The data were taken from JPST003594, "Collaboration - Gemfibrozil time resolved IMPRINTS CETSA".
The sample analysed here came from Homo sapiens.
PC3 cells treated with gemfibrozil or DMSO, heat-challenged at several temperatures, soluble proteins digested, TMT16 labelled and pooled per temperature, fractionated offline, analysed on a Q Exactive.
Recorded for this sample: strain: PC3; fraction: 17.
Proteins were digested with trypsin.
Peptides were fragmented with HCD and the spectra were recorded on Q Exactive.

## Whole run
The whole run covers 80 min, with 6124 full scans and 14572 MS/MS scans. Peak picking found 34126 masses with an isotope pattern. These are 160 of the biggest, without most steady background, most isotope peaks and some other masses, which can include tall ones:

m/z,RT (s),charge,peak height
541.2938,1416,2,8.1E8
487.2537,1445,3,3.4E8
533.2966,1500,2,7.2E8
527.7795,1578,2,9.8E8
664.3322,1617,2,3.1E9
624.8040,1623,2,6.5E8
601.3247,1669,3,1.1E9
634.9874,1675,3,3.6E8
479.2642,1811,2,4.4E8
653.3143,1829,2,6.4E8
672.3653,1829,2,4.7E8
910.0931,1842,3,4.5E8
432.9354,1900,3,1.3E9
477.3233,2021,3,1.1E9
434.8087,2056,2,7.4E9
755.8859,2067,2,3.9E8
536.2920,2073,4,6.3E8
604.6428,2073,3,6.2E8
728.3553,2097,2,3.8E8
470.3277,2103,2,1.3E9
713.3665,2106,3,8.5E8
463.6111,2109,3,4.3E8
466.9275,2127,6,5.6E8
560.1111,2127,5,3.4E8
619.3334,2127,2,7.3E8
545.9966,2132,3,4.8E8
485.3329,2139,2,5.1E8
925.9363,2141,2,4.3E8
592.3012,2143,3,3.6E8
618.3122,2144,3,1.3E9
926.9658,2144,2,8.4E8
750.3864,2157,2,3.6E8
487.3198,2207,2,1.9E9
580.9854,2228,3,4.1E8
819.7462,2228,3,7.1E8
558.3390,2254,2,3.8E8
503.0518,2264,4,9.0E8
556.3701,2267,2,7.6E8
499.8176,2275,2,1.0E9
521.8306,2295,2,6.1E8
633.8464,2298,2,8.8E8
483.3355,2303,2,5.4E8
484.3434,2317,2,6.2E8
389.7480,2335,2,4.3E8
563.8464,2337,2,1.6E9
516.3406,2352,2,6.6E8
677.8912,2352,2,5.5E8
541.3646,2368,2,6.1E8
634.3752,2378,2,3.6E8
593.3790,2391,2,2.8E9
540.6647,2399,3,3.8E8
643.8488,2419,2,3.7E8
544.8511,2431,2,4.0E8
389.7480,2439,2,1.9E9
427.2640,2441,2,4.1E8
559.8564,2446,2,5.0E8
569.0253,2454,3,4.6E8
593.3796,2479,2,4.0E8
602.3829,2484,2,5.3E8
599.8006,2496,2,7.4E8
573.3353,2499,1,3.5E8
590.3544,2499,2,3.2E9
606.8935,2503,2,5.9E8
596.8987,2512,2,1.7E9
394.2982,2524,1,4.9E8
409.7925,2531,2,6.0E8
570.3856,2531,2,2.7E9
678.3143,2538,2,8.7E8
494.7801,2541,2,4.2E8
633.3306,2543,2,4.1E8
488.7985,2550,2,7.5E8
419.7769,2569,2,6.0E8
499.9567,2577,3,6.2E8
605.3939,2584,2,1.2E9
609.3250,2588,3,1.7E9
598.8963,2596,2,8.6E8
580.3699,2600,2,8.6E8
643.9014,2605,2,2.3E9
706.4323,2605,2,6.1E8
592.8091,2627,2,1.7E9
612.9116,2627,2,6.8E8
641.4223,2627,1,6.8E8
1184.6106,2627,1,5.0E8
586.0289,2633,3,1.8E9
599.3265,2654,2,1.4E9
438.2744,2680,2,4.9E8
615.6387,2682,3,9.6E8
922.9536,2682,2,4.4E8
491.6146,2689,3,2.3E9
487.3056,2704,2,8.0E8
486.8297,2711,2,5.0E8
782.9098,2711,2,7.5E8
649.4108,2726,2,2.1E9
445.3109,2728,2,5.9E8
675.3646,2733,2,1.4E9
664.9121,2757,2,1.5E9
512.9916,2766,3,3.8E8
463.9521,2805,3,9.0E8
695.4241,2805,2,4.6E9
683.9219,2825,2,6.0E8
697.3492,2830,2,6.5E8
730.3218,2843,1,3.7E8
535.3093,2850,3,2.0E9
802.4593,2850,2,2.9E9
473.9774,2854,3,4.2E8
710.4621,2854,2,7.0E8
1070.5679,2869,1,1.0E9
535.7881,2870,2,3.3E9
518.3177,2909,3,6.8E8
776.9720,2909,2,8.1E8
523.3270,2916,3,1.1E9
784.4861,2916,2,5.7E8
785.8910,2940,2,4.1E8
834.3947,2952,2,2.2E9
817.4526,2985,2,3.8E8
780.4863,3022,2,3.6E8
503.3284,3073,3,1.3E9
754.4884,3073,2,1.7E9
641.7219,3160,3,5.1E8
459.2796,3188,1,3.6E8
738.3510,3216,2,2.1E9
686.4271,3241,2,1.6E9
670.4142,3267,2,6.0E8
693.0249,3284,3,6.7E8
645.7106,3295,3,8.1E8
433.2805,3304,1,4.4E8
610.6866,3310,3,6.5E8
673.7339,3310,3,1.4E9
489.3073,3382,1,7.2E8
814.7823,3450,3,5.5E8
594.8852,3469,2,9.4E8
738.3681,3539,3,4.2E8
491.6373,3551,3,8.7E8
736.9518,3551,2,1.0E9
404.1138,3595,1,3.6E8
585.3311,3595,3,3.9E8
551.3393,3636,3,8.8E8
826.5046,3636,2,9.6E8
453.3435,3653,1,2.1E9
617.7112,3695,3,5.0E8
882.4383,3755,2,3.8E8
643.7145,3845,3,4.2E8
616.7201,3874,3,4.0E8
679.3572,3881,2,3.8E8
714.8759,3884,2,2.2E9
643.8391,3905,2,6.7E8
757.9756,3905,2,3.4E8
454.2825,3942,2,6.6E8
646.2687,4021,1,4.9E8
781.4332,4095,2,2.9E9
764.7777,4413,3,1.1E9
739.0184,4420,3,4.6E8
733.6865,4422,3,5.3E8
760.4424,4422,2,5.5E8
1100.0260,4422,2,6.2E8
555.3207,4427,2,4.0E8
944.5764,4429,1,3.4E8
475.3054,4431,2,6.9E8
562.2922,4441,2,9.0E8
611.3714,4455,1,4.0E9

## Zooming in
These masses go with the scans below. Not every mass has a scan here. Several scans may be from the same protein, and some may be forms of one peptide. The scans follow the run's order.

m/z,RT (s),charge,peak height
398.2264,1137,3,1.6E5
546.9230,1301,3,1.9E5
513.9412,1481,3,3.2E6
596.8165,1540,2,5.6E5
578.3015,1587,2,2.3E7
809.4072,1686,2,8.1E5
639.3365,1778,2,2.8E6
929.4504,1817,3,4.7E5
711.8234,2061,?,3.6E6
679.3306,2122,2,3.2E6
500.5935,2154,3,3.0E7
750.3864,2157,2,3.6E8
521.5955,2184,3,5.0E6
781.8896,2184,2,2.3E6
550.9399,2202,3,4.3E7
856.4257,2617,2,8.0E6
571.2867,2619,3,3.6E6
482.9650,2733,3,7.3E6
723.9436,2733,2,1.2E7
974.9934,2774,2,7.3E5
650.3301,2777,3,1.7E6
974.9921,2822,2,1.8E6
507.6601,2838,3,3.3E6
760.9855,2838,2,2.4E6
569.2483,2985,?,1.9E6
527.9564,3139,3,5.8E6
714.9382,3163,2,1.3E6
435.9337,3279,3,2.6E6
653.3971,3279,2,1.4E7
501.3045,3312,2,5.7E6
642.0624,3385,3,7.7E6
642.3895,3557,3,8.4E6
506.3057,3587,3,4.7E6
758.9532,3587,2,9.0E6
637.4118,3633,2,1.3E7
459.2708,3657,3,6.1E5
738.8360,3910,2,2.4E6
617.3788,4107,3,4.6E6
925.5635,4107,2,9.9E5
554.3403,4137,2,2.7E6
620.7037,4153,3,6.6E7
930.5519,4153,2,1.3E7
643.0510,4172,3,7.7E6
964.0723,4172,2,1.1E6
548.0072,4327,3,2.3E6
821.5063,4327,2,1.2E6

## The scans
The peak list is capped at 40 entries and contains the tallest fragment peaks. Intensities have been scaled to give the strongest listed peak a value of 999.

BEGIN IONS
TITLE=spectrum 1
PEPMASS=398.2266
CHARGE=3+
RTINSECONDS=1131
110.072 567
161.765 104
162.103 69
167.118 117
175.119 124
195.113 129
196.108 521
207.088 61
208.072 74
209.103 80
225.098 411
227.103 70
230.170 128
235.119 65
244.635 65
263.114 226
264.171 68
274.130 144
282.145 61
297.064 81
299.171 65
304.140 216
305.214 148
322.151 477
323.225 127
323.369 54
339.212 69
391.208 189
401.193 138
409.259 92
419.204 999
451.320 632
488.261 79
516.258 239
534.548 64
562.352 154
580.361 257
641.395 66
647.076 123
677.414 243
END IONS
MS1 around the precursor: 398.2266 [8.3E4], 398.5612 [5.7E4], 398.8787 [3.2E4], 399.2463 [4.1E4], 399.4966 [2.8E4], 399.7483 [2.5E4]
Candidate: SHPPPPEK(+304.21)
Probability: 0.99
From: Negative regulator of P-body association (NBDY, A0A0U1RRE5)
Explained peaks: 110.072 = H immonium, 167.118 = internal PP-CO, 195.113 = internal PP, 207.088 = b2-H2O+, 225.098 = b2+, 227.103 = internal PE, 235.119 = internal HP, 304.140 = b3-H2O+, 305.214 = tag ion, 322.151 = b3+, 339.212 = y3++, 391.208 = a4+, 401.193 = b4-H2O+, 419.204 = b4+, 451.320 = y1+, 488.261 = a5+, 516.258 = b5+, 562.352 = y2-H2O+, 580.361 = y2+, 677.414 = y3+

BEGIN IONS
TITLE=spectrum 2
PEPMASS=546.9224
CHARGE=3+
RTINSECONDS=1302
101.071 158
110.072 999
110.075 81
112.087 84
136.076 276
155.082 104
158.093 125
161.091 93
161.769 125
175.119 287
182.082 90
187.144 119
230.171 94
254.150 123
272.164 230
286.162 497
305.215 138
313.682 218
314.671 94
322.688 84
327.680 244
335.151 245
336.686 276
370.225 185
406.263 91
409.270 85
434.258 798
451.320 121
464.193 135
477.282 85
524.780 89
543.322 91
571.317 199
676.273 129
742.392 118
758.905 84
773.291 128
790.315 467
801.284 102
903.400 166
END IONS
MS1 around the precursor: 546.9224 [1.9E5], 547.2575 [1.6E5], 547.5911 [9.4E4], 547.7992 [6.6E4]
Candidate: (+304.21)-EHTINM(+15.99)EEC(+57.02)R
Probability: 0.99
From: Interferon-induced 35 kDa protein (IFI35, P80217)
Explained peaks: 110.072 = H immonium, 112.087 = R-NH3 immonium, 158.093 = y1-NH3+, 175.119 = y1+, 286.162 = b2++, 305.215 = tag ion, 327.680 = b3-H2O++, 335.151 = y2+, 336.686 = b3++, 406.263 = a1+, 434.258 = b1+, 464.193 = y3+, 543.322 = a2+, 571.317 = b2+, 676.273 = y5-CH4SO+, 790.315 = y6-CH4SO+, 903.400 = y7-CH4SO+

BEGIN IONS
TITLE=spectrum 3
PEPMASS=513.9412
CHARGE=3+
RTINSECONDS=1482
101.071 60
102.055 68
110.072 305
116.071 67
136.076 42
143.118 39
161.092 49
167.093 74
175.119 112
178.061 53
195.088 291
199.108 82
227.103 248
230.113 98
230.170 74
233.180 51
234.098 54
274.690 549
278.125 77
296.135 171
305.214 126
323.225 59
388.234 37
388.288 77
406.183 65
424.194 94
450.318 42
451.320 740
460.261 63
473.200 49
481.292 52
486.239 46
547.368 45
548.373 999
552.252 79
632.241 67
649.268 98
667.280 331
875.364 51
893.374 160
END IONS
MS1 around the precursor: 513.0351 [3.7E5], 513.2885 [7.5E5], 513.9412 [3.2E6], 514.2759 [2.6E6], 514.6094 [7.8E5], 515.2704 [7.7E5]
Candidate: GHTQQDPEVPK(+304.21)
Probability: 0.99
From: Interferon-induced 35 kDa protein (IFI35, P80217)
Explained peaks: 101.071 = Q immonium, 102.055 = E immonium, 110.072 = H immonium, 167.093 = a2+, 195.088 = b2+, 199.108 = internal PE-CO, 227.103 = internal PE, 230.113 = internal TQ, 274.690 = y2++, 278.125 = b3-H2O+, 296.135 = b3+, 305.214 = tag ion, 406.183 = b4-H2O+, 424.194 = b4+, 451.320 = y1+, 473.200 = internal TQQD, 548.373 = y2+, 552.252 = b5+, 649.268 = b6-H2O+, 667.280 = b6+, 875.364 = b8-H2O+, 893.374 = b8+

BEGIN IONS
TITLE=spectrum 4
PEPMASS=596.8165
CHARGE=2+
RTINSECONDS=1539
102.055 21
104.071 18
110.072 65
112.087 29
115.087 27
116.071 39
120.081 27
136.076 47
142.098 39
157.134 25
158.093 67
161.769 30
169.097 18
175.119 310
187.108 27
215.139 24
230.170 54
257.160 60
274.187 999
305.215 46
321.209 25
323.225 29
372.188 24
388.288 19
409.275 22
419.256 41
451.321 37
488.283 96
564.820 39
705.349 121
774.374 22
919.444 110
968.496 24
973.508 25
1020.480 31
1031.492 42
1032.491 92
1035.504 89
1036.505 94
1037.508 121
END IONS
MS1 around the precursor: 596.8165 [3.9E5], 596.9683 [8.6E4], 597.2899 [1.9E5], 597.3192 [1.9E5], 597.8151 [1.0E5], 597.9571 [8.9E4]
Candidate: (+304.21)-NGGGDVDVR
Probability: 0.98
From: Interferon-induced 35 kDa protein (IFI35, P80217)
Explained peaks: 112.087 = R-NH3 immonium, 158.093 = y1-NH3+, 175.119 = y1+, 257.160 = y2-NH3+, 274.187 = y2+, 305.215 = tag ion, 372.188 = y3-NH3+, 419.256 = b1+, 488.283 = y4+, 705.349 = b5+, 774.374 = y8+, 919.444 = b7+

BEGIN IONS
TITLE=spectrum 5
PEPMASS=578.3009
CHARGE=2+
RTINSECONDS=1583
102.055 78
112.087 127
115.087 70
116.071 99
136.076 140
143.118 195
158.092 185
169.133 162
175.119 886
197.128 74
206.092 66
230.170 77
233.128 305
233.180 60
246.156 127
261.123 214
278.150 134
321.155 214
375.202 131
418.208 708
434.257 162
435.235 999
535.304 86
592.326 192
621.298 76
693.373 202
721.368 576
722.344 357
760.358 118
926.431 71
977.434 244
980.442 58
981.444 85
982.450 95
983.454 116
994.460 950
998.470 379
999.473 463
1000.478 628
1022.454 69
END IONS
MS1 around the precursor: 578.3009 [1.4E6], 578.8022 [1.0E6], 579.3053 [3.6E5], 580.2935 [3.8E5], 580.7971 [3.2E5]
Candidate: (+304.21)-ETGEPYR
Probability: 0.98
From: Eukaryotic translation initiation factor 4 gamma 1 (EIF4G1, Q04637)
Explained peaks: 102.055 = E immonium, 112.087 = R-NH3 immonium, 136.076 = Y immonium, 158.092 = y1-NH3+, 175.119 = y1+, 233.128 = internal PY-CO, 261.123 = internal PY, 321.155 = y2-NH3+, 418.208 = y3-NH3+, 434.257 = b1+, 435.235 = y3+, 535.304 = b2+, 592.326 = b3+, 621.298 = y5+, 693.373 = a4+, 721.368 = b4+, 722.344 = y6+

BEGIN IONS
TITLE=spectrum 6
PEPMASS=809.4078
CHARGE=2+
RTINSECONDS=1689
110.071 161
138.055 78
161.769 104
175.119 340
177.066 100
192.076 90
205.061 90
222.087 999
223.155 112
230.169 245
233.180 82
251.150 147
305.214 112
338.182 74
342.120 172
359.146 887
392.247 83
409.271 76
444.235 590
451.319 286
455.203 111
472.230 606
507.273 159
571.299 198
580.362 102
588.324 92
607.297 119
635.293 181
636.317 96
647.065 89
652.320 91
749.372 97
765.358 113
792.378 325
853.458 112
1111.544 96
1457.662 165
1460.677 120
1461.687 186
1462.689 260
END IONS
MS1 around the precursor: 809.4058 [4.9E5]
Candidate: (+304.21)-SN(+0.98)EEGSEEK(+304.21)
Probability: 0.90
From: 14-3-3 protein sigma (SFN, P31947)
Explained peaks: 305.214 = tag ion, 392.247 = b1+, 451.319 = y1+, 507.273 = b2+, 580.362 = y2+, 636.317 = b3+, 765.358 = b4+, 853.458 = y5+, 1111.544 = y7+

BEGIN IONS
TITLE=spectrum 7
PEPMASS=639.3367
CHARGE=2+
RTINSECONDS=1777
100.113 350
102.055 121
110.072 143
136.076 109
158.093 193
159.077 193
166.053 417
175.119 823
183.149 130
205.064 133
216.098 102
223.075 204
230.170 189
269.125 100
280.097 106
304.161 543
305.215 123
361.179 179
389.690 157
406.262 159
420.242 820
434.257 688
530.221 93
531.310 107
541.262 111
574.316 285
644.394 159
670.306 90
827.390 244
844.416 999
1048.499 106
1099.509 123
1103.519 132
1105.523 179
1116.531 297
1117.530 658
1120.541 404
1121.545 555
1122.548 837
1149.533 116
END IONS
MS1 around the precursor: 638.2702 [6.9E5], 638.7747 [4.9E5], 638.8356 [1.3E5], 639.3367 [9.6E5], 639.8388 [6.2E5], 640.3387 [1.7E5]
Candidate: (+304.21)-EPLSNEER
Probability: 0.99
From: 14-3-3 protein gamma (YWHAG, P61981)
Explained peaks: 102.055 = E immonium, 158.093 = y1-NH3+, 175.119 = y1+, 304.161 = y2+, 305.215 = tag ion, 406.262 = a1+, 434.257 = b1+, 530.221 = y4-NH3+, 531.310 = b2+, 541.262 = internal PLSNE, 644.394 = b3+, 670.306 = internal PLSNEE, 827.390 = y7-NH3+, 844.416 = y7+

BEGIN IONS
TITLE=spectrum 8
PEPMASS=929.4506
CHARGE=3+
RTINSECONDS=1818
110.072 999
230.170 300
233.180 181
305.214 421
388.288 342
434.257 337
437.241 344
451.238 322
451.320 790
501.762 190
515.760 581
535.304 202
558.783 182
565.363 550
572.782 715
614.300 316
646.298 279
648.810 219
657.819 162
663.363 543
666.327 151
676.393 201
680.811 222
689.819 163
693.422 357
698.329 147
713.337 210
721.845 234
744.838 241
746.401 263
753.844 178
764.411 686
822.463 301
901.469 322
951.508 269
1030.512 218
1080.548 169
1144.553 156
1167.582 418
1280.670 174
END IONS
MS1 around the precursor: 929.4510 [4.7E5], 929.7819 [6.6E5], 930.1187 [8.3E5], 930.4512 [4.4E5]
Candidate: (+304.21)-ETQTHENM(+15.99)SQLSEEEQNK(+304.21)
Probability: 0.99
From: Kanadaptin (SLC4A1AP, Q9BWU0)
Explained peaks: 110.072 = H immonium, 305.214 = tag ion, 434.257 = b1+, 451.238 = b5++, 451.320 = y1+, 515.760 = b6++, 535.304 = b2+, 565.363 = y2+, 572.782 = b7++, 646.298 = b8++, 663.363 = b3+, 676.393 = y3-NH3+, 680.811 = b9-H2O++, 689.819 = b9++, 693.422 = y3+, 744.838 = b10-H2O++, 746.401 = b4-H2O+, 753.844 = b10++, 764.411 = b4+, 822.463 = y4+, 901.469 = b5+, 951.508 = y5+, 1030.512 = b6+, 1080.548 = y6+, 1144.553 = b7+, 1167.582 = y7+, 1280.670 = y8+

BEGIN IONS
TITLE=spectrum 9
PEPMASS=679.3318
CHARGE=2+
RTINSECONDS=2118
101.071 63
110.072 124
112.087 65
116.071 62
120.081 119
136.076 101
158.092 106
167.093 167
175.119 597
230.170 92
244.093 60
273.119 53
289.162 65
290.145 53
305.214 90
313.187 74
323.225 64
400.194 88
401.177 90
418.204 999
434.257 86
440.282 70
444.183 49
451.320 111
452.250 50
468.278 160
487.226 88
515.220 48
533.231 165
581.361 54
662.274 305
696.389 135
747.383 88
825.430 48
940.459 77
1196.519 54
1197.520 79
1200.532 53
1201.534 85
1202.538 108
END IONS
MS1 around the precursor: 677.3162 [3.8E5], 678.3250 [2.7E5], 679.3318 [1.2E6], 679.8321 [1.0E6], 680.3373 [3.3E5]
Candidate: (+304.21)-YIDEN(+0.98)QDR
Probability: 0.99
From: Cytosolic non-specific dipeptidase (CNDP2, Q96KP4)
Explained peaks: 101.071 = Q immonium, 112.087 = R-NH3 immonium, 136.076 = Y immonium, 158.092 = y1-NH3+, 175.119 = y1+, 244.093 = internal N(+0.98)Q, 273.119 = y2-NH3+, 290.145 = y2+, 305.214 = tag ion, 400.194 = y3-H2O+, 401.177 = y3-NH3+, 418.204 = y3+, 440.282 = a1+, 468.278 = b1+, 515.220 = y4-H2O+, 533.231 = y4+, 581.361 = b2+, 662.274 = y5+, 696.389 = b3+, 825.430 = b4+, 940.459 = b5+

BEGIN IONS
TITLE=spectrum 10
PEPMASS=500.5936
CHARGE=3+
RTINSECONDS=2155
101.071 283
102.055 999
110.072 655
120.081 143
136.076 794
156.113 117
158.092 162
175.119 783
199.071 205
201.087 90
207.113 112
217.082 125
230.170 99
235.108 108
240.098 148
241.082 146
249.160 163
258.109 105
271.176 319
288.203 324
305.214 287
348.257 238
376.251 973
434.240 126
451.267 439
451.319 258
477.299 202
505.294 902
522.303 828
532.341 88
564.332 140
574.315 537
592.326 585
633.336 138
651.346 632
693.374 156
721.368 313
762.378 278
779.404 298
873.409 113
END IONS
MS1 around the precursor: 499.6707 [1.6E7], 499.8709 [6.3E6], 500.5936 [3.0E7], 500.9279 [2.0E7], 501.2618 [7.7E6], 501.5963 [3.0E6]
Candidate: (+304.21)-AESEQEAYLR
Probability: 0.99
From: Diablo IAP-binding mitochondrial protein (DIABLO, Q9NR28)
Explained peaks: 101.071 = Q immonium, 102.055 = E immonium, 136.076 = Y immonium, 158.092 = y1-NH3+, 175.119 = y1+, 199.071 = internal ES-H2O, 201.087 = internal EA, 207.113 = internal AY-CO, 217.082 = internal ES, 235.108 = internal AY, 240.098 = internal EQ-H2O, 258.109 = internal EQ, 271.176 = y2-NH3+, 288.203 = y2+, 305.214 = tag ion, 348.257 = a1+, 376.251 = b1+, 434.240 = y3-NH3+, 451.267 = y3+, 477.299 = a2+, 505.294 = b2+, 522.303 = y4+, 564.332 = a3+, 574.315 = b3-H2O+, 592.326 = b3+, 633.336 = y5-H2O+, 651.346 = y5+, 693.374 = a4+, 721.368 = b4+, 762.378 = y6-NH3+, 779.404 = y6+

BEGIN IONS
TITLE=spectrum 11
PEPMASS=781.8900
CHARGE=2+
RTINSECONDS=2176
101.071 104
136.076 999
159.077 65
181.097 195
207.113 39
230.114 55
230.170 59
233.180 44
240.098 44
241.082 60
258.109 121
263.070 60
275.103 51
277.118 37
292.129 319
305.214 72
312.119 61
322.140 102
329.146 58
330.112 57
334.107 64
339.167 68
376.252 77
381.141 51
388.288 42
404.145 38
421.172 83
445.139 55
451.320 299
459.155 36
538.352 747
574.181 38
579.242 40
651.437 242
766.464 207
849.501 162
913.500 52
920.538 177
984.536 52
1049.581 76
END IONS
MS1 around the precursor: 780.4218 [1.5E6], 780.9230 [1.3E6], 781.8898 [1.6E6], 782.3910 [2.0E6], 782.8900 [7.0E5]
Candidate: SAYQEAM(+15.99)DISK(+304.21)
Probability: 0.99
From: 14-3-3 protein sigma (SFN, P31947)
Explained peaks: 101.071 = Q immonium, 136.076 = Y immonium, 159.077 = b2+, 230.114 = internal QE-CO, 240.098 = internal QE-H2O, 258.109 = internal QE, 263.070 = internal M(+15.99)D, 292.129 = internal YQ, 305.214 = tag ion, 322.140 = b3+, 329.146 = internal QEA, 334.107 = internal AM(+15.99)D, 421.172 = internal YQE, 451.320 = y1+, 538.352 = y2+, 579.242 = b5+, 651.437 = y3+, 766.464 = y4+, 849.501 = y5-CH4SO+, 913.500 = y5+, 920.538 = y6-CH4SO+, 984.536 = y6+, 1049.581 = y7-CH4SO+

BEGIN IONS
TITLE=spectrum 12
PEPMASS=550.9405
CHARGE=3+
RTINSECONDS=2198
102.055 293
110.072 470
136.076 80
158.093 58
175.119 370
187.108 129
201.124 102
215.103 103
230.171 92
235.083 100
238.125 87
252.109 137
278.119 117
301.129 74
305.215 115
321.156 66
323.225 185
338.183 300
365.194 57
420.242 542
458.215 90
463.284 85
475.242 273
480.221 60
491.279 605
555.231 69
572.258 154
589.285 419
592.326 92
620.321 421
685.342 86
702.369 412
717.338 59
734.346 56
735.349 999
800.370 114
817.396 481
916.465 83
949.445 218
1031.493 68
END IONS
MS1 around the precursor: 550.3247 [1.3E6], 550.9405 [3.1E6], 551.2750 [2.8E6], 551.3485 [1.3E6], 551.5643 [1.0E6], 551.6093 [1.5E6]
Candidate: (+304.21)-DAEDVDLNHYR
Probability: 0.99
From: Protein phosphatase 1 regulatory subunit 7 (PPP1R7, Q15435)
Explained peaks: 102.055 = E immonium, 110.072 = H immonium, 136.076 = Y immonium, 158.093 = y1-NH3+, 175.119 = y1+, 187.108 = internal DV-CO, 215.103 = internal DV, 238.125 = y3++, 252.109 = internal NH, 301.129 = internal HY, 305.215 = tag ion, 321.156 = y2-NH3+, 338.183 = y2+, 365.194 = internal LNH, 420.242 = b1+, 458.215 = y3-NH3+, 463.284 = a2+, 475.242 = y3+, 480.221 = internal DLNH, 491.279 = b2+, 572.258 = y4-NH3+, 589.285 = y4+, 592.326 = a3+, 620.321 = b3+, 685.342 = y5-NH3+, 702.369 = y5+, 717.338 = b4-H2O+, 735.349 = b4+, 800.370 = y6-NH3+, 817.396 = y6+, 916.465 = y7+, 949.445 = b6+, 1031.493 = y8+

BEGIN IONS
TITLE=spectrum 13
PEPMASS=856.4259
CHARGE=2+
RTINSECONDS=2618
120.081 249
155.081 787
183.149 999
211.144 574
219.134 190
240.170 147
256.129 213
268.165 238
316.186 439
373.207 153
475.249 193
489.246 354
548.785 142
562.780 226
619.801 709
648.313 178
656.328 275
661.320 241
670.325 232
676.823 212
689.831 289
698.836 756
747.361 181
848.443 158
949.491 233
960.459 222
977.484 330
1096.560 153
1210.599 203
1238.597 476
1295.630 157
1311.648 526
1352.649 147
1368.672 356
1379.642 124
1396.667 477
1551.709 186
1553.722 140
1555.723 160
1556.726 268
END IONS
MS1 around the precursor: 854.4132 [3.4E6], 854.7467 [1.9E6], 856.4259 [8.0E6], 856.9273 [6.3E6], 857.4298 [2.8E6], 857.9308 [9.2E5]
Candidate: (+304.21)-REEEEFNTGPLS
Probability: 0.99
From: Small nuclear ribonucleoprotein Sm D2 (SNRPD2, P62316)
Explained peaks: 120.081 = F immonium, 155.081 = internal GP, 183.149 = internal PL-CO, 211.144 = internal PL, 219.134 = y2+, 256.129 = internal TGP, 268.165 = internal GPL, 316.186 = y3+, 373.207 = y4+, 562.780 = b6++, 619.801 = b7++, 661.320 = b8-H2O++, 670.325 = b8++, 689.831 = b9-H2O++, 698.836 = b9++, 747.361 = b10++, 848.443 = b4+, 949.491 = a5+, 960.459 = b5-NH3+, 977.484 = b5+, 1210.599 = a7+, 1238.597 = b7+, 1368.672 = a9+, 1379.642 = b9-NH3+, 1396.667 = b9+

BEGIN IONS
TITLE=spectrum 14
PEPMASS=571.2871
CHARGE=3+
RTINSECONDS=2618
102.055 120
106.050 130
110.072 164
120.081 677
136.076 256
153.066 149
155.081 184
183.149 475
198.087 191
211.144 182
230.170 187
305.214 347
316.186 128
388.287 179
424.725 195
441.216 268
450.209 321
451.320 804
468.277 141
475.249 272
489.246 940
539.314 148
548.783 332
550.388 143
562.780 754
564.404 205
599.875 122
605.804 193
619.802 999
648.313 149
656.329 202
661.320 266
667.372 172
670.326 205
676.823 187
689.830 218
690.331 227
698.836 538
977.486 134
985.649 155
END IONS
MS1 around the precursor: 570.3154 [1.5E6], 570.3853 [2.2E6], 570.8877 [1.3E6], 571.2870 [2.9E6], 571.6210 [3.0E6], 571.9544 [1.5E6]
The same neutral mass as scan 13, at another charge and at about the same time. The peaks in common include scan 13's b5+, b6++, b7++, b8++, b9++ and y3+.
Candidate: (+304.21)-REEEEFNTGPLS
Probability: 0.99
From: Small nuclear ribonucleoprotein Sm D2 (SNRPD2, P62316)
Explained peaks: 102.055 = E immonium, 106.050 = y1+, 120.081 = F immonium, 155.081 = internal GP, 183.149 = internal PL-CO, 211.144 = internal PL, 305.214 = tag ion, 316.186 = y3+, 424.725 = b4++, 489.246 = b5++, 562.780 = b6++, 619.802 = b7++, 661.320 = b8-H2O++, 670.326 = b8++, 689.830 = b9-H2O++, 690.331 = b9-H2O++ isotope, 698.836 = b9++, 977.486 = b5+

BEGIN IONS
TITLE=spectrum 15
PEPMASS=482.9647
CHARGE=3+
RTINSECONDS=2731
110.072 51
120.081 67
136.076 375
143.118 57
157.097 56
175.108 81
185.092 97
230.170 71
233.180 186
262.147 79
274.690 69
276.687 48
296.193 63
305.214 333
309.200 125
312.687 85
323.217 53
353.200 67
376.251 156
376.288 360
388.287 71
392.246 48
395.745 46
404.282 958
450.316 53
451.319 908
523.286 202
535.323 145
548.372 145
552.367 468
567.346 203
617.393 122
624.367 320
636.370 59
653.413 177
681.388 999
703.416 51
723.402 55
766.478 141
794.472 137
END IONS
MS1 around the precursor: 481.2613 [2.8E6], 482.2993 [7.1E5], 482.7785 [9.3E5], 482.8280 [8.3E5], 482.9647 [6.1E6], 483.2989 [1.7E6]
Candidate: (+304.21)-VYGGLTTK(+304.21)
Probability: 0.99
From: Programmed cell death 6-interacting protein (PDCD6IP, Q8WUM4)
Explained peaks: 136.076 = Y immonium, 276.687 = y2++, 305.214 = tag ion, 376.288 = a1+, 404.282 = b1+, 451.319 = y1+, 552.367 = y2+, 567.346 = b2+, 624.367 = b3+, 653.413 = y3+, 681.388 = b4+, 766.478 = a5+, 794.472 = b5+

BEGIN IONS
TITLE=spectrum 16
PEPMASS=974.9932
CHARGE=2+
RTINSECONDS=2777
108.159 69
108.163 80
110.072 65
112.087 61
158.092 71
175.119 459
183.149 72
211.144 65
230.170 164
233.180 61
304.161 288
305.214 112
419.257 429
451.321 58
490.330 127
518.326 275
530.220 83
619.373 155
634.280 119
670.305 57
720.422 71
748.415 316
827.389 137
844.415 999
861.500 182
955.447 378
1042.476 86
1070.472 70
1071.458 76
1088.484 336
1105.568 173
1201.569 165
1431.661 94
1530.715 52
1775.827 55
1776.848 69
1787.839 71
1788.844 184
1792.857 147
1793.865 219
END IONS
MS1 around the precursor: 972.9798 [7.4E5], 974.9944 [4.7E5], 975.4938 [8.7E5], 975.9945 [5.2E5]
Against scan 7, the neutral mass is about 671.31 Da heavier. Recurring here: that scan's y1+, y2+ and y7+. Moved by the same mass: scan 7's b1+ to 1105.568 (b7+ here).
Candidate: (+304.21)-NVTELN(+0.98)EPLSNEER
Probability: 0.90
From: 14-3-3 protein gamma (YWHAG, P61981)
Explained peaks: 112.087 = R-NH3 immonium, 158.092 = y1-NH3+, 175.119 = y1+, 183.149 = internal PL-CO, 211.144 = internal PL, 304.161 = y2+, 305.214 = tag ion, 419.257 = b1+, 490.330 = a2+, 518.326 = b2+, 530.220 = y4-NH3+, 619.373 = b3+, 634.280 = y5+, 670.305 = internal PLSNEE, 720.422 = a4+, 748.415 = b4+, 827.389 = y7-NH3+, 844.415 = y7+, 861.500 = b5+, 955.447 = y8-H2O+, 1070.472 = y9-H2O+, 1071.458 = y9-NH3+, 1088.484 = y9+, 1105.568 = b7+, 1201.569 = y10+, 1431.661 = y12+, 1530.715 = y13+

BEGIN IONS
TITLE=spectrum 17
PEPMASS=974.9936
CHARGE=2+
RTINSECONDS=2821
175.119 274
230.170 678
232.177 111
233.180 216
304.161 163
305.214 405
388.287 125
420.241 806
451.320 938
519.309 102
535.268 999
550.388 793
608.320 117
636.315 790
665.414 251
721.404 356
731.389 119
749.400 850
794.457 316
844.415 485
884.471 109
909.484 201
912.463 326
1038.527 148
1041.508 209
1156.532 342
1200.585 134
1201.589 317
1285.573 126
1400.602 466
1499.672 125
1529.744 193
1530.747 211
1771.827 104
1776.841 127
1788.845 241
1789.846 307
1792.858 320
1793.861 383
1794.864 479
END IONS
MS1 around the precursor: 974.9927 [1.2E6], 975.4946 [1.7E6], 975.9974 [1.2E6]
Same precursor as scan 16. A modification may sit on another residue here, which would move the fragments between the two sites. Recurring here: that scan's y1+, y2+ and y7+.
Candidate: (+304.21)-N(+0.98)VTELNEPLSNEER
Probability: 0.85
From: 14-3-3 protein gamma (YWHAG, P61981)
Explained peaks: 175.119 = y1+, 304.161 = y2+, 305.214 = tag ion, 420.241 = b1+, 519.309 = b2+, 721.404 = a4+, 731.389 = b4-H2O+, 749.400 = b4+, 844.415 = y7+, 1200.585 = y10+, 1529.744 = y13+, 1530.747 = y13+ isotope

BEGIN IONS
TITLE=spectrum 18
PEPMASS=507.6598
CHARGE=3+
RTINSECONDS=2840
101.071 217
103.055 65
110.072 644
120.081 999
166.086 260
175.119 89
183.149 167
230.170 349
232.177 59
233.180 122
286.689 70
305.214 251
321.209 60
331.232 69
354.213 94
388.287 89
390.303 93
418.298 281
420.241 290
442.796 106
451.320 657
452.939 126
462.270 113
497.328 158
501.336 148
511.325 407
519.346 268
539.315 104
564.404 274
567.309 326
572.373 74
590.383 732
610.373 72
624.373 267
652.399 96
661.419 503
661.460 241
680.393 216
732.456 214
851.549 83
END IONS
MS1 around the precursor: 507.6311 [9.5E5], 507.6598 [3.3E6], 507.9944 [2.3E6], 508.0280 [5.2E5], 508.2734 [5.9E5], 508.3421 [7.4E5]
Candidate: (+304.21)-LTAAAQPLK(+304.21)
Probability: 0.99
From: Triokinase/FMN cyclase (TKFC, Q3LXA3)
Explained peaks: 101.071 = Q immonium, 305.214 = tag ion, 331.232 = y3++, 390.303 = a1+, 418.298 = b1+, 451.320 = y1+, 501.336 = b2-H2O+, 519.346 = b2+, 564.404 = y2+, 572.373 = b3-H2O+, 590.383 = b3+, 661.419 = b4+, 661.460 = y3+, 732.456 = b5+

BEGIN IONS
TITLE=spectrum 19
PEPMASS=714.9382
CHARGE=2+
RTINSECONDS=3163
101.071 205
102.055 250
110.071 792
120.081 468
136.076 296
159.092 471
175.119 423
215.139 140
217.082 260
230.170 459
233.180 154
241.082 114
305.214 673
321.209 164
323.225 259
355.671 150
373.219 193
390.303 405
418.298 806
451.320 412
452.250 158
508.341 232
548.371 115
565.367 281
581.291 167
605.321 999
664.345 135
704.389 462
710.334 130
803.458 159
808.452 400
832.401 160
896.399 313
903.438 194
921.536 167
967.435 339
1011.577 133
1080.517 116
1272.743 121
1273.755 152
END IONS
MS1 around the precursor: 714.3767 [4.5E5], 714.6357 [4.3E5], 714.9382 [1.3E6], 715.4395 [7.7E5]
Candidate: (+304.21)-LFENIGK(+304.21)
Probability: 0.95
From: Serine/threonine-protein kinase STK11 (STK11, Q15831)
Explained peaks: 102.055 = E immonium, 120.081 = F immonium, 305.214 = tag ion, 390.303 = a1+, 418.298 = b1+, 451.320 = y1+, 508.341 = y2+, 565.367 = b2+, 808.452 = b4+, 921.536 = b5+, 1011.577 = y6+

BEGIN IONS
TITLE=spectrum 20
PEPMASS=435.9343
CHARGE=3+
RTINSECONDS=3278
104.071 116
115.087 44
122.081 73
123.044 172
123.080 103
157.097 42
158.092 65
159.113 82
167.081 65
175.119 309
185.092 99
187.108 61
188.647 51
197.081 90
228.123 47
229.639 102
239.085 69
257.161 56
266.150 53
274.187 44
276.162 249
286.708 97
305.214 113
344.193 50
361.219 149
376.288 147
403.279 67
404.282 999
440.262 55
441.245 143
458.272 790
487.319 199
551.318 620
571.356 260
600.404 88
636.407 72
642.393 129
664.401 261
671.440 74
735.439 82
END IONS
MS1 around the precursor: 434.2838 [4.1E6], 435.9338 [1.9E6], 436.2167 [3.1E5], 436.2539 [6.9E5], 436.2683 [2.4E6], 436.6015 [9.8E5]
Candidate: (+304.21)-VM(+15.99)LALPSVR
Probability: 0.99
From: Protein phosphatase 1 regulatory subunit 7 (PPP1R7, Q15435)
Explained peaks: 157.097 = internal PS-CO, 158.092 = y1-NH3+, 159.113 = internal SV-CO, 167.081 = internal PS-H2O, 175.119 = y1+, 185.092 = internal PS, 187.108 = internal SV, 229.639 = y4++, 257.161 = y2-NH3+, 274.187 = y2+, 305.214 = tag ion, 344.193 = y3-NH3+, 361.219 = y3+, 376.288 = a1+, 404.282 = b1+, 440.262 = y4-H2O+, 441.245 = y4-NH3+, 458.272 = y4+, 487.319 = b2-CH4SO+, 551.318 = b2+, 571.356 = y5+, 600.404 = b3-CH4SO+, 636.407 = a3+, 642.393 = y6+, 664.401 = b3+, 671.440 = b4-CH4SO+, 735.439 = b4+

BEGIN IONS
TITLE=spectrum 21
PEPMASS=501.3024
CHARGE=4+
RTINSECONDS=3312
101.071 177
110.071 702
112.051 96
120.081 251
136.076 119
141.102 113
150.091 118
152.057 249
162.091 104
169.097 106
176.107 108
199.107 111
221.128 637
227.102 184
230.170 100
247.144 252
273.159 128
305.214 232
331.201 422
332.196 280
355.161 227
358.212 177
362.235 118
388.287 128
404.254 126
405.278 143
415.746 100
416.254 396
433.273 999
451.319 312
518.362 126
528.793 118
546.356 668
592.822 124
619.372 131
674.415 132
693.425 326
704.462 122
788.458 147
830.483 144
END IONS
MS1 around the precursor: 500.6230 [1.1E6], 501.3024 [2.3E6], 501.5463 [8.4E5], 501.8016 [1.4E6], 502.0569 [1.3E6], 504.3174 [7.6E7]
Candidate: (+304.21)-AGLQMK(+304.21)SPEK(+304.21) via the M+1 peak
Probability: 0.65
From: Pygopus homolog 2 (PYGO2, Q9BRQ0), if the peptide is right
Explained peaks: 101.071 = Q immonium, 305.214 = tag ion, 405.278 = a2+, 433.273 = b2+, 451.319 = y1+, 518.362 = a3+, 546.356 = b3+, 674.415 = b4+

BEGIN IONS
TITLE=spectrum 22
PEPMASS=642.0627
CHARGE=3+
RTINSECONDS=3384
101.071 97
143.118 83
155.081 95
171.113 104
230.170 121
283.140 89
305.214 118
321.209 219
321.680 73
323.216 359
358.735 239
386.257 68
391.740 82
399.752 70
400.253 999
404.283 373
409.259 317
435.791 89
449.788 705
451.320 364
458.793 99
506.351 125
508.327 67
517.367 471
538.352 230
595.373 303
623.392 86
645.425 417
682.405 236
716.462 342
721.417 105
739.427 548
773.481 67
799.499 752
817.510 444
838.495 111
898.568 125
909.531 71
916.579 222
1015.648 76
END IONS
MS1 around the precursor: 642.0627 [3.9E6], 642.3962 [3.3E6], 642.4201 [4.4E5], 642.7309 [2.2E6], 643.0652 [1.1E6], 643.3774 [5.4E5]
Candidate: (+304.21)-VLQATVVAVGSGSK(+304.21)
Probability: 0.99
From: 10 kDa heat shock protein, mitochondrial (HSPE1, P61604)
Explained peaks: 101.071 = Q immonium, 143.118 = internal VA-CO, 171.113 = internal VA, 305.214 = tag ion, 404.283 = b1+, 451.320 = y1+, 517.367 = b2+, 538.352 = y2+, 595.373 = y3+, 645.425 = b3+, 682.405 = y4+, 716.462 = b4+, 721.417 = y5-H2O+, 739.427 = y5+, 799.499 = b5-H2O+, 817.510 = b5+, 838.495 = y6+, 898.568 = b6-H2O+, 909.531 = y7+, 916.579 = b6+, 1015.648 = b7+

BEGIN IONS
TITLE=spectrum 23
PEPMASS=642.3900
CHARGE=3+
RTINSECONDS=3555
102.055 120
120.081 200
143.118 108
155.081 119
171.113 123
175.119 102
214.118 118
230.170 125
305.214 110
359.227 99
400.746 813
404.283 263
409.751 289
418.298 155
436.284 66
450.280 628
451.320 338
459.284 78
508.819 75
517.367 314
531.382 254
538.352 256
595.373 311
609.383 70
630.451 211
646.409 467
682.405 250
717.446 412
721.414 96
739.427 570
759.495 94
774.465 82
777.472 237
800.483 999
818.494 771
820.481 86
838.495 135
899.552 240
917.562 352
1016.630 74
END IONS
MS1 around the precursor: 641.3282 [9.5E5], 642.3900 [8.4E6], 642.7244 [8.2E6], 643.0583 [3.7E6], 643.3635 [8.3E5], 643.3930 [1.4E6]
Compared with scan 22, this peptide measures about 0.98 Da heavier. The peaks in common include that scan's b1+, b2+, y1+, y2+, y3+, y4+, y5+ and y6+. Moved by the same mass: scan 22's b3+ to 646.409, b4+ to 717.446, b5+ to 818.494, b6+ to 917.562, b7+ to 1016.630.
Candidate: (+304.21)-VLQ(+0.98)ATVVAVGSGSK(+304.21)
Probability: 0.99
From: 10 kDa heat shock protein, mitochondrial (HSPE1, P61604)
Explained peaks: 143.118 = internal VA-CO, 171.113 = internal VA, 305.214 = tag ion, 404.283 = b1+, 451.320 = y1+, 517.367 = b2+, 538.352 = y2+, 595.373 = y3+, 646.409 = b3+, 682.405 = y4+, 717.446 = b4+, 721.414 = y5-H2O+, 739.427 = y5+, 800.483 = b5-H2O+, 818.494 = b5+, 820.481 = y6-H2O+, 838.495 = y6+, 899.552 = b6-H2O+, 917.562 = b6+, 1016.630 = b7+

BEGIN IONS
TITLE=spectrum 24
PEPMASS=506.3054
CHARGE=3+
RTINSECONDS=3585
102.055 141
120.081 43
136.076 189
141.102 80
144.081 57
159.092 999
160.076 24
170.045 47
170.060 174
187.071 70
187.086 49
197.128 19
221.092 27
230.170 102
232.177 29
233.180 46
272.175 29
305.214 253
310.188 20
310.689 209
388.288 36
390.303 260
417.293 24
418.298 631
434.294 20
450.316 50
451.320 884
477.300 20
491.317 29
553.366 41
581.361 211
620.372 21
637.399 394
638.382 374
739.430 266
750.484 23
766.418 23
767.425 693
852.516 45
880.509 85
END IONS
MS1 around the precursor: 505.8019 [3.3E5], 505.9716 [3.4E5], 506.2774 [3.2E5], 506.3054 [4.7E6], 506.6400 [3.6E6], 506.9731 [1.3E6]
Candidate: (+304.21)-IYGELWK(+304.21)
Probability: 0.99
From: Protein MEMO1 (MEMO1, Q9Y316)
Explained peaks: 102.055 = E immonium, 136.076 = Y immonium, 159.092 = W immonium, 187.071 = internal GE, 221.092 = internal YG, 305.214 = tag ion, 310.689 = y2-NH3++, 390.303 = a1+, 418.298 = b1+, 434.294 = y1-NH3+, 451.320 = y1+, 553.366 = a2+, 581.361 = b2+, 620.372 = b3-H2O+, 637.399 = y2+, 638.382 = b3+, 739.430 = a4+, 750.484 = y3+, 767.425 = b4+, 852.516 = a5+, 880.509 = b5+

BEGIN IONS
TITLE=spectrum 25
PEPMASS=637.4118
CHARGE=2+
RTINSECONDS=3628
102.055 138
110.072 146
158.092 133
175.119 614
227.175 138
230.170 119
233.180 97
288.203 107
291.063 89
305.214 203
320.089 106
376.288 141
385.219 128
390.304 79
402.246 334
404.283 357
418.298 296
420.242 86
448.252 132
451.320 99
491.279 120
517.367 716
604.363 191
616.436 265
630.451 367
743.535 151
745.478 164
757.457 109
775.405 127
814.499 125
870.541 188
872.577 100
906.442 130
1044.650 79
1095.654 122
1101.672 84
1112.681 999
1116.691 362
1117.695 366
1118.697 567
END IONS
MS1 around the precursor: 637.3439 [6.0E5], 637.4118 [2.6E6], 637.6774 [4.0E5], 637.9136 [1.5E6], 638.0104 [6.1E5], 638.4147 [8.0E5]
Candidate: (+304.21)-VILLENLR
Probability: 0.99
From: Phosphoglycerate kinase 1 (PGK1, P00558) (or a close relative)
Explained peaks: 102.055 = E immonium, 158.092 = y1-NH3+, 175.119 = y1+, 288.203 = y2+, 305.214 = tag ion, 376.288 = a1+, 385.219 = y3-NH3+, 402.246 = y3+, 404.283 = b1+, 517.367 = b2+, 630.451 = b3+, 743.535 = b4+, 757.457 = y6+, 870.541 = y7+, 872.577 = b5+

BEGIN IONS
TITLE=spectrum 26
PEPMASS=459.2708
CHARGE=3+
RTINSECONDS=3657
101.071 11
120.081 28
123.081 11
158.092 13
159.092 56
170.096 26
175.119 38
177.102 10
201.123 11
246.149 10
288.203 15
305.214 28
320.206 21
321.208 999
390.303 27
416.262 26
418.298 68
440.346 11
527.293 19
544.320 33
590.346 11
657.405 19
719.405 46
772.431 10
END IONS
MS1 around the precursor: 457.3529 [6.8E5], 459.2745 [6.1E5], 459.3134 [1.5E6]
Candidate: (+304.21)-LWDLQQLR
Probability: 0.99
From: Interferon-induced 35 kDa protein (IFI35, P80217)
Explained peaks: 101.071 = Q immonium, 158.092 = y1-NH3+, 159.092 = W immonium, 175.119 = y1+, 288.203 = y2+, 305.214 = tag ion, 390.303 = a1+, 416.262 = y3+, 418.298 = b1+, 527.293 = y4-NH3+, 544.320 = y4+, 657.405 = y5+, 719.405 = b3+, 772.431 = y6+

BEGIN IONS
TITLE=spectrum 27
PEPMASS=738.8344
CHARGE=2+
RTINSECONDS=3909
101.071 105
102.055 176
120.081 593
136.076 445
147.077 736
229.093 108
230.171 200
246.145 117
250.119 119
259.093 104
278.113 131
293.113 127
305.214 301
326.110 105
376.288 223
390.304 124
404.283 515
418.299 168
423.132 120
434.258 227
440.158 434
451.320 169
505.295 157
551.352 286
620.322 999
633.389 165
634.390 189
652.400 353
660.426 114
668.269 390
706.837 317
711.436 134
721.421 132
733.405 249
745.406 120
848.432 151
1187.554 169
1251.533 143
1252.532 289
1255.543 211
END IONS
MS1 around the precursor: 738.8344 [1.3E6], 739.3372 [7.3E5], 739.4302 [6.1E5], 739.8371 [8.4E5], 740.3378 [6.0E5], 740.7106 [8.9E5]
Candidate: none found

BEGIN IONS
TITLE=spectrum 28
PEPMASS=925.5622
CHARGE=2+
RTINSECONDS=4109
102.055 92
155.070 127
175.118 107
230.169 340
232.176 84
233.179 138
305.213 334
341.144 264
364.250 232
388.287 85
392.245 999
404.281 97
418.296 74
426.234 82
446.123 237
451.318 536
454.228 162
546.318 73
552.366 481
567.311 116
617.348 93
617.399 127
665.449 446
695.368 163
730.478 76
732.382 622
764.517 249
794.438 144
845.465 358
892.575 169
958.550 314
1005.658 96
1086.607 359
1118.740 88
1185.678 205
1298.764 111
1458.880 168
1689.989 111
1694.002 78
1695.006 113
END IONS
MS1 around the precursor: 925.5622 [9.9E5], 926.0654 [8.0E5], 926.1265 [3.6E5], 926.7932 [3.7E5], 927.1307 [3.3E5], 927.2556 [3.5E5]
Candidate: (+304.21)-SPGADLLQVLTK(+304.21)
Probability: 0.99
From: Triokinase/FMN cyclase (TKFC, Q3LXA3)
Explained peaks: 305.213 = tag ion, 341.144 = internal PGAD, 364.250 = a1+, 392.245 = b1+, 451.318 = y1+, 454.228 = internal PGADL, 546.318 = b3+, 552.366 = y2+, 567.311 = internal PGADLL, 665.449 = y3+, 732.382 = b5+, 764.517 = y4+, 845.465 = b6+, 892.575 = y5+, 958.550 = b7+, 1005.658 = y6+, 1086.607 = b8+, 1118.740 = y7+, 1185.678 = b9+, 1298.764 = b10+, 1458.880 = y11+

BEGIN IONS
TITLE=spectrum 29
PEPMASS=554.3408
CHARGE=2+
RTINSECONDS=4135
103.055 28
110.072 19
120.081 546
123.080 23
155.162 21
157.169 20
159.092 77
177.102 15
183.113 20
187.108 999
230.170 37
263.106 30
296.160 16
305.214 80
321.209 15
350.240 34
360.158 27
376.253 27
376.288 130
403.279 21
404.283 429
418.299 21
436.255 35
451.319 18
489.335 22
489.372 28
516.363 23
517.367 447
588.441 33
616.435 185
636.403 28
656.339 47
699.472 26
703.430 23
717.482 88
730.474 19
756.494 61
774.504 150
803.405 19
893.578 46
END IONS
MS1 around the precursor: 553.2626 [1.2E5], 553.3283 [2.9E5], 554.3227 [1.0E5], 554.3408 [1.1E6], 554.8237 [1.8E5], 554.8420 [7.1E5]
Candidate: (+304.21)-VLVTGFPA
Probability: 0.99
From: Interferon-induced 35 kDa protein (IFI35, P80217)
Explained peaks: 120.081 = F immonium, 187.108 = y2+, 305.214 = tag ion, 376.288 = a1+, 404.283 = b1+, 489.372 = a2+, 517.367 = b2+, 588.441 = a3+, 616.435 = b3+, 699.472 = b4-H2O+, 717.482 = b4+, 756.494 = b5-H2O+, 774.504 = b5+

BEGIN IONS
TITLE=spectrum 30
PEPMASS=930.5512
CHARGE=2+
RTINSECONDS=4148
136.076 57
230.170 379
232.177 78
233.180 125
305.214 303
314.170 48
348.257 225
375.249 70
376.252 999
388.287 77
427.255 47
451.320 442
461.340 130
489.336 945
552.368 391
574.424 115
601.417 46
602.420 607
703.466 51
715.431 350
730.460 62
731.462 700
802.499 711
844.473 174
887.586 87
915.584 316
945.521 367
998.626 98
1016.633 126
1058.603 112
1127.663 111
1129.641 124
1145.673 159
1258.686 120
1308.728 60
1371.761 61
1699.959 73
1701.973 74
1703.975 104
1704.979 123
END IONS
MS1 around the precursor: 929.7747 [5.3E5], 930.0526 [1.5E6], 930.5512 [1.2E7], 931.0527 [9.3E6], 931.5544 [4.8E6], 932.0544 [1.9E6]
Candidate: (+304.21)-ALIEAITEYTK(+304.21)
Probability: 0.99
From: Diablo IAP-binding mitochondrial protein (DIABLO, Q9NR28)
Explained peaks: 136.076 = Y immonium, 305.214 = tag ion, 314.170 = internal IEA, 348.257 = a1+, 376.252 = b1+, 427.255 = internal LIEA, 451.320 = y1+, 461.340 = a2+, 489.336 = b2+, 552.368 = y2+, 574.424 = a3+, 602.420 = b3+, 703.466 = a4+, 715.431 = y3+, 731.462 = b4+, 802.499 = b5+, 844.473 = y4+, 887.586 = a6+, 915.584 = b6+, 945.521 = y5+, 998.626 = b7-H2O+, 1016.633 = b7+, 1058.603 = y6+, 1127.663 = b8-H2O+, 1129.641 = y7+, 1145.673 = b8+, 1258.686 = y8+, 1308.728 = b9+, 1371.761 = y9+

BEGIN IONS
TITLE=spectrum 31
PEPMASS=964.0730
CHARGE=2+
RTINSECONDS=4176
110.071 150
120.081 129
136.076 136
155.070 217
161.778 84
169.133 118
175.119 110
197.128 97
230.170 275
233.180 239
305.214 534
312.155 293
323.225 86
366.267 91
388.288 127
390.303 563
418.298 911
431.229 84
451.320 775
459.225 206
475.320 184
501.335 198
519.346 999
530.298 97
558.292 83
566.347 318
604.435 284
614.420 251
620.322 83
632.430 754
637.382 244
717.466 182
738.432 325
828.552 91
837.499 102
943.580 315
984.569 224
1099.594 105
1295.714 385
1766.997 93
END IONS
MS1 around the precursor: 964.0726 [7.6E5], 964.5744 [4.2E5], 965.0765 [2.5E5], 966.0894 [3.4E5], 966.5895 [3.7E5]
Candidate: (+304.21)-ITLPVDFVTADK(+304.21)
Probability: 0.99
From: Phosphoglycerate kinase 1 (PGK1, P00558)
Explained peaks: 120.081 = F immonium, 169.133 = internal PV-CO, 197.128 = internal PV, 305.214 = tag ion, 312.155 = internal PVD, 390.303 = a1+, 418.298 = b1+, 451.320 = y1+, 459.225 = internal PVDF, 501.335 = b2-H2O+, 519.346 = b2+, 558.292 = internal PVDFV, 566.347 = y2+, 604.435 = a3+, 614.420 = b3-H2O+, 632.430 = b3+, 637.382 = y3+, 738.432 = y4+, 828.552 = b5+, 837.499 = y5+, 943.580 = b6+, 984.569 = y6+, 1099.594 = y7+, 1295.714 = y9+

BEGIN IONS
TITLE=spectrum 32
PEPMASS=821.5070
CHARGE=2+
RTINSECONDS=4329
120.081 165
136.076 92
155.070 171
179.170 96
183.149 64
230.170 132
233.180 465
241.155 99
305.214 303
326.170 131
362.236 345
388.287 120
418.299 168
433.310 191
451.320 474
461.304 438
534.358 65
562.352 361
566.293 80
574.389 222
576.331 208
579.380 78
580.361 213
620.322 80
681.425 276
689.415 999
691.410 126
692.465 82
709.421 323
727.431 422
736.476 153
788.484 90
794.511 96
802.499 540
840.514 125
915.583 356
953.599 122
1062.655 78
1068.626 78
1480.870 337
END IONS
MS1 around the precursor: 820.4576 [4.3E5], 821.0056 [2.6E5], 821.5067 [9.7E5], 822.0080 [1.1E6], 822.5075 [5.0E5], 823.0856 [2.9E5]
Candidate: (+304.21)-GVIDLIFEK(+304.21)
Probability: 0.99
From: Eukaryotic translation initiation factor 4 gamma 1 (EIF4G1, Q04637)
Explained peaks: 120.081 = F immonium, 305.214 = tag ion, 362.236 = b1+, 433.310 = a2+, 451.320 = y1+, 461.304 = b2+, 562.352 = y2-H2O+, 574.389 = b3+, 580.361 = y2+, 689.415 = b4+, 709.421 = y3-H2O+, 727.431 = y3+, 802.499 = b5+, 840.514 = y4+, 915.583 = b6+, 953.599 = y5+, 1062.655 = b7+, 1068.626 = y6+

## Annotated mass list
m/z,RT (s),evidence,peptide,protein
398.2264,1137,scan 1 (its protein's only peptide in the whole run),SHPPPPEK(+304.21),NBDY (rests on one peptide)
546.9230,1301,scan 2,(+304.21)-EHTINM(+15.99)EEC(+57.02)R,IFI35
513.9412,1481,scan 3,GHTQQDPEVPK(+304.21),IFI35
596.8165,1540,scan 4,(+304.21)-NGGGDVDVR,IFI35
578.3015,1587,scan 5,(+304.21)-ETGEPYR,EIF4G1
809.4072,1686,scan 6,(+304.21)-SN(+0.98)EEGSEEK(+304.21),SFN
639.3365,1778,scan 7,(+304.21)-EPLSNEER,YWHAG
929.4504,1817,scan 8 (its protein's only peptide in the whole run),(+304.21)-ETQTHENM(+15.99)SQLSEEEQNK(+304.21),SLC4A1AP (rests on one peptide)
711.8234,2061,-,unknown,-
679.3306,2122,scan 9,(+304.21)-YIDEN(+0.98)QDR,CNDP2
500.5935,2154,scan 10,(+304.21)-AESEQEAYLR,DIABLO
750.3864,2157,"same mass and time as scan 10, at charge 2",(+304.21)-AESEQEAYLR,DIABLO
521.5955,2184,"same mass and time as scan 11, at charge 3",SAYQEAM(+15.99)DISK(+304.21),SFN
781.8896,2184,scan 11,SAYQEAM(+15.99)DISK(+304.21),SFN
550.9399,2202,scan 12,(+304.21)-DAEDVDLNHYR,PPP1R7
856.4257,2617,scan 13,(+304.21)-REEEEFNTGPLS,SNRPD2
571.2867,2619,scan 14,(+304.21)-REEEEFNTGPLS,SNRPD2
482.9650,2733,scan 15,(+304.21)-VYGGLTTK(+304.21),PDCD6IP
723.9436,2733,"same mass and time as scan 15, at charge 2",(+304.21)-VYGGLTTK(+304.21),PDCD6IP
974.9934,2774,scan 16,(+304.21)-NVTELN(+0.98)EPLSNEER,YWHAG
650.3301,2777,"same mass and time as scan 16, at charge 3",(+304.21)-NVTELN(+0.98)EPLSNEER,YWHAG
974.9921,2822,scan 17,(+304.21)-N(+0.98)VTELNEPLSNEER,YWHAG
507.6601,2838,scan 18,(+304.21)-LTAAAQPLK(+304.21),TKFC
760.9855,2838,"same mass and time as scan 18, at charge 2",(+304.21)-LTAAAQPLK(+304.21),TKFC
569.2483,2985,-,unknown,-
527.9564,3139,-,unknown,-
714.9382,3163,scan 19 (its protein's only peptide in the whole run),(+304.21)-LFENIGK(+304.21),STK11 (rests on one peptide)
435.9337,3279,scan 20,(+304.21)-VM(+15.99)LALPSVR,PPP1R7
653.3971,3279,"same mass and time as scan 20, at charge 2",(+304.21)-VM(+15.99)LALPSVR,PPP1R7
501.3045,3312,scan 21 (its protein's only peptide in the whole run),(+304.21)-AGLQMK(+304.21)SPEK(+304.21) via the M+1 peak (uncertain),"PYGO2, if the peptide is right (rests on one peptide)"
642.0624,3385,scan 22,(+304.21)-VLQATVVAVGSGSK(+304.21),HSPE1
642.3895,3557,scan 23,(+304.21)-VLQ(+0.98)ATVVAVGSGSK(+304.21),HSPE1
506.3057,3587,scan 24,(+304.21)-IYGELWK(+304.21),MEMO1
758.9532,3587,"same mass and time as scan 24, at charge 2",(+304.21)-IYGELWK(+304.21),MEMO1
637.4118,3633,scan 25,(+304.21)-VILLENLR,PGK1 (or a close relative)
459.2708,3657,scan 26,(+304.21)-LWDLQQLR,IFI35
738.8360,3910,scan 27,unknown,-
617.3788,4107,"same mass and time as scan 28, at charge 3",(+304.21)-SPGADLLQVLTK(+304.21),TKFC
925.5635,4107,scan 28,(+304.21)-SPGADLLQVLTK(+304.21),TKFC
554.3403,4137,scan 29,(+304.21)-VLVTGFPA,IFI35
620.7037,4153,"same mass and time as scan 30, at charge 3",(+304.21)-ALIEAITEYTK(+304.21),DIABLO
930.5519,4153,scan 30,(+304.21)-ALIEAITEYTK(+304.21),DIABLO
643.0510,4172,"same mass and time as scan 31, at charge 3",(+304.21)-ITLPVDFVTADK(+304.21),PGK1
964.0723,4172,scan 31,(+304.21)-ITLPVDFVTADK(+304.21),PGK1
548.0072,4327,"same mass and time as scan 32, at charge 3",(+304.21)-GVIDLIFEK(+304.21),EIF4G1
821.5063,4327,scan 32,(+304.21)-GVIDLIFEK(+304.21),EIF4G1

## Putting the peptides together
- Scans 2, 3, 4, 26 and 29: 5 peptides of Interferon-induced 35 kDa protein (IFI35, P80217). These scans cover residues 23-30, 54-64, 99-108, 135-142 and 164-172 of its 286 residues.
- Scans 5 and 32: 2 peptides of Eukaryotic translation initiation factor 4 gamma 1 (EIF4G1, Q04637). These scans cover residues 306-312 and 796-804 of its 1599 residues.
- Scans 6 and 11: 2 peptides of 14-3-3 protein sigma (SFN, P31947). These scans cover residues 69-77 and 149-159 of its 248 residues.
- Scans 7, 16 and 17: 2 peptides of 14-3-3 protein gamma (YWHAG, P61981). These scans cover residues 29-42 of its 247 residues.
- Scans 10 and 30: 2 peptides of Diablo IAP-binding mitochondrial protein (DIABLO, Q9NR28). These scans cover residues 95-105 and 228-237 of its 239 residues.
- Scans 12 and 20: 2 peptides of Protein phosphatase 1 regulatory subunit 7 (PPP1R7, Q15435). These scans cover residues 77-87 and 343-351 of its 360 residues.
- Scans 18 and 28: 2 peptides of Triokinase/FMN cyclase (TKFC, Q3LXA3). These scans cover residues 455-463 and 511-522 of its 575 residues.
- Scans 25 and 31: 2 peptides of Phosphoglycerate kinase 1 (PGK1, P00558). These scans cover residues 116-123 and 280-291 of its 417 residues. 1 of the peptides could also come from a close relative.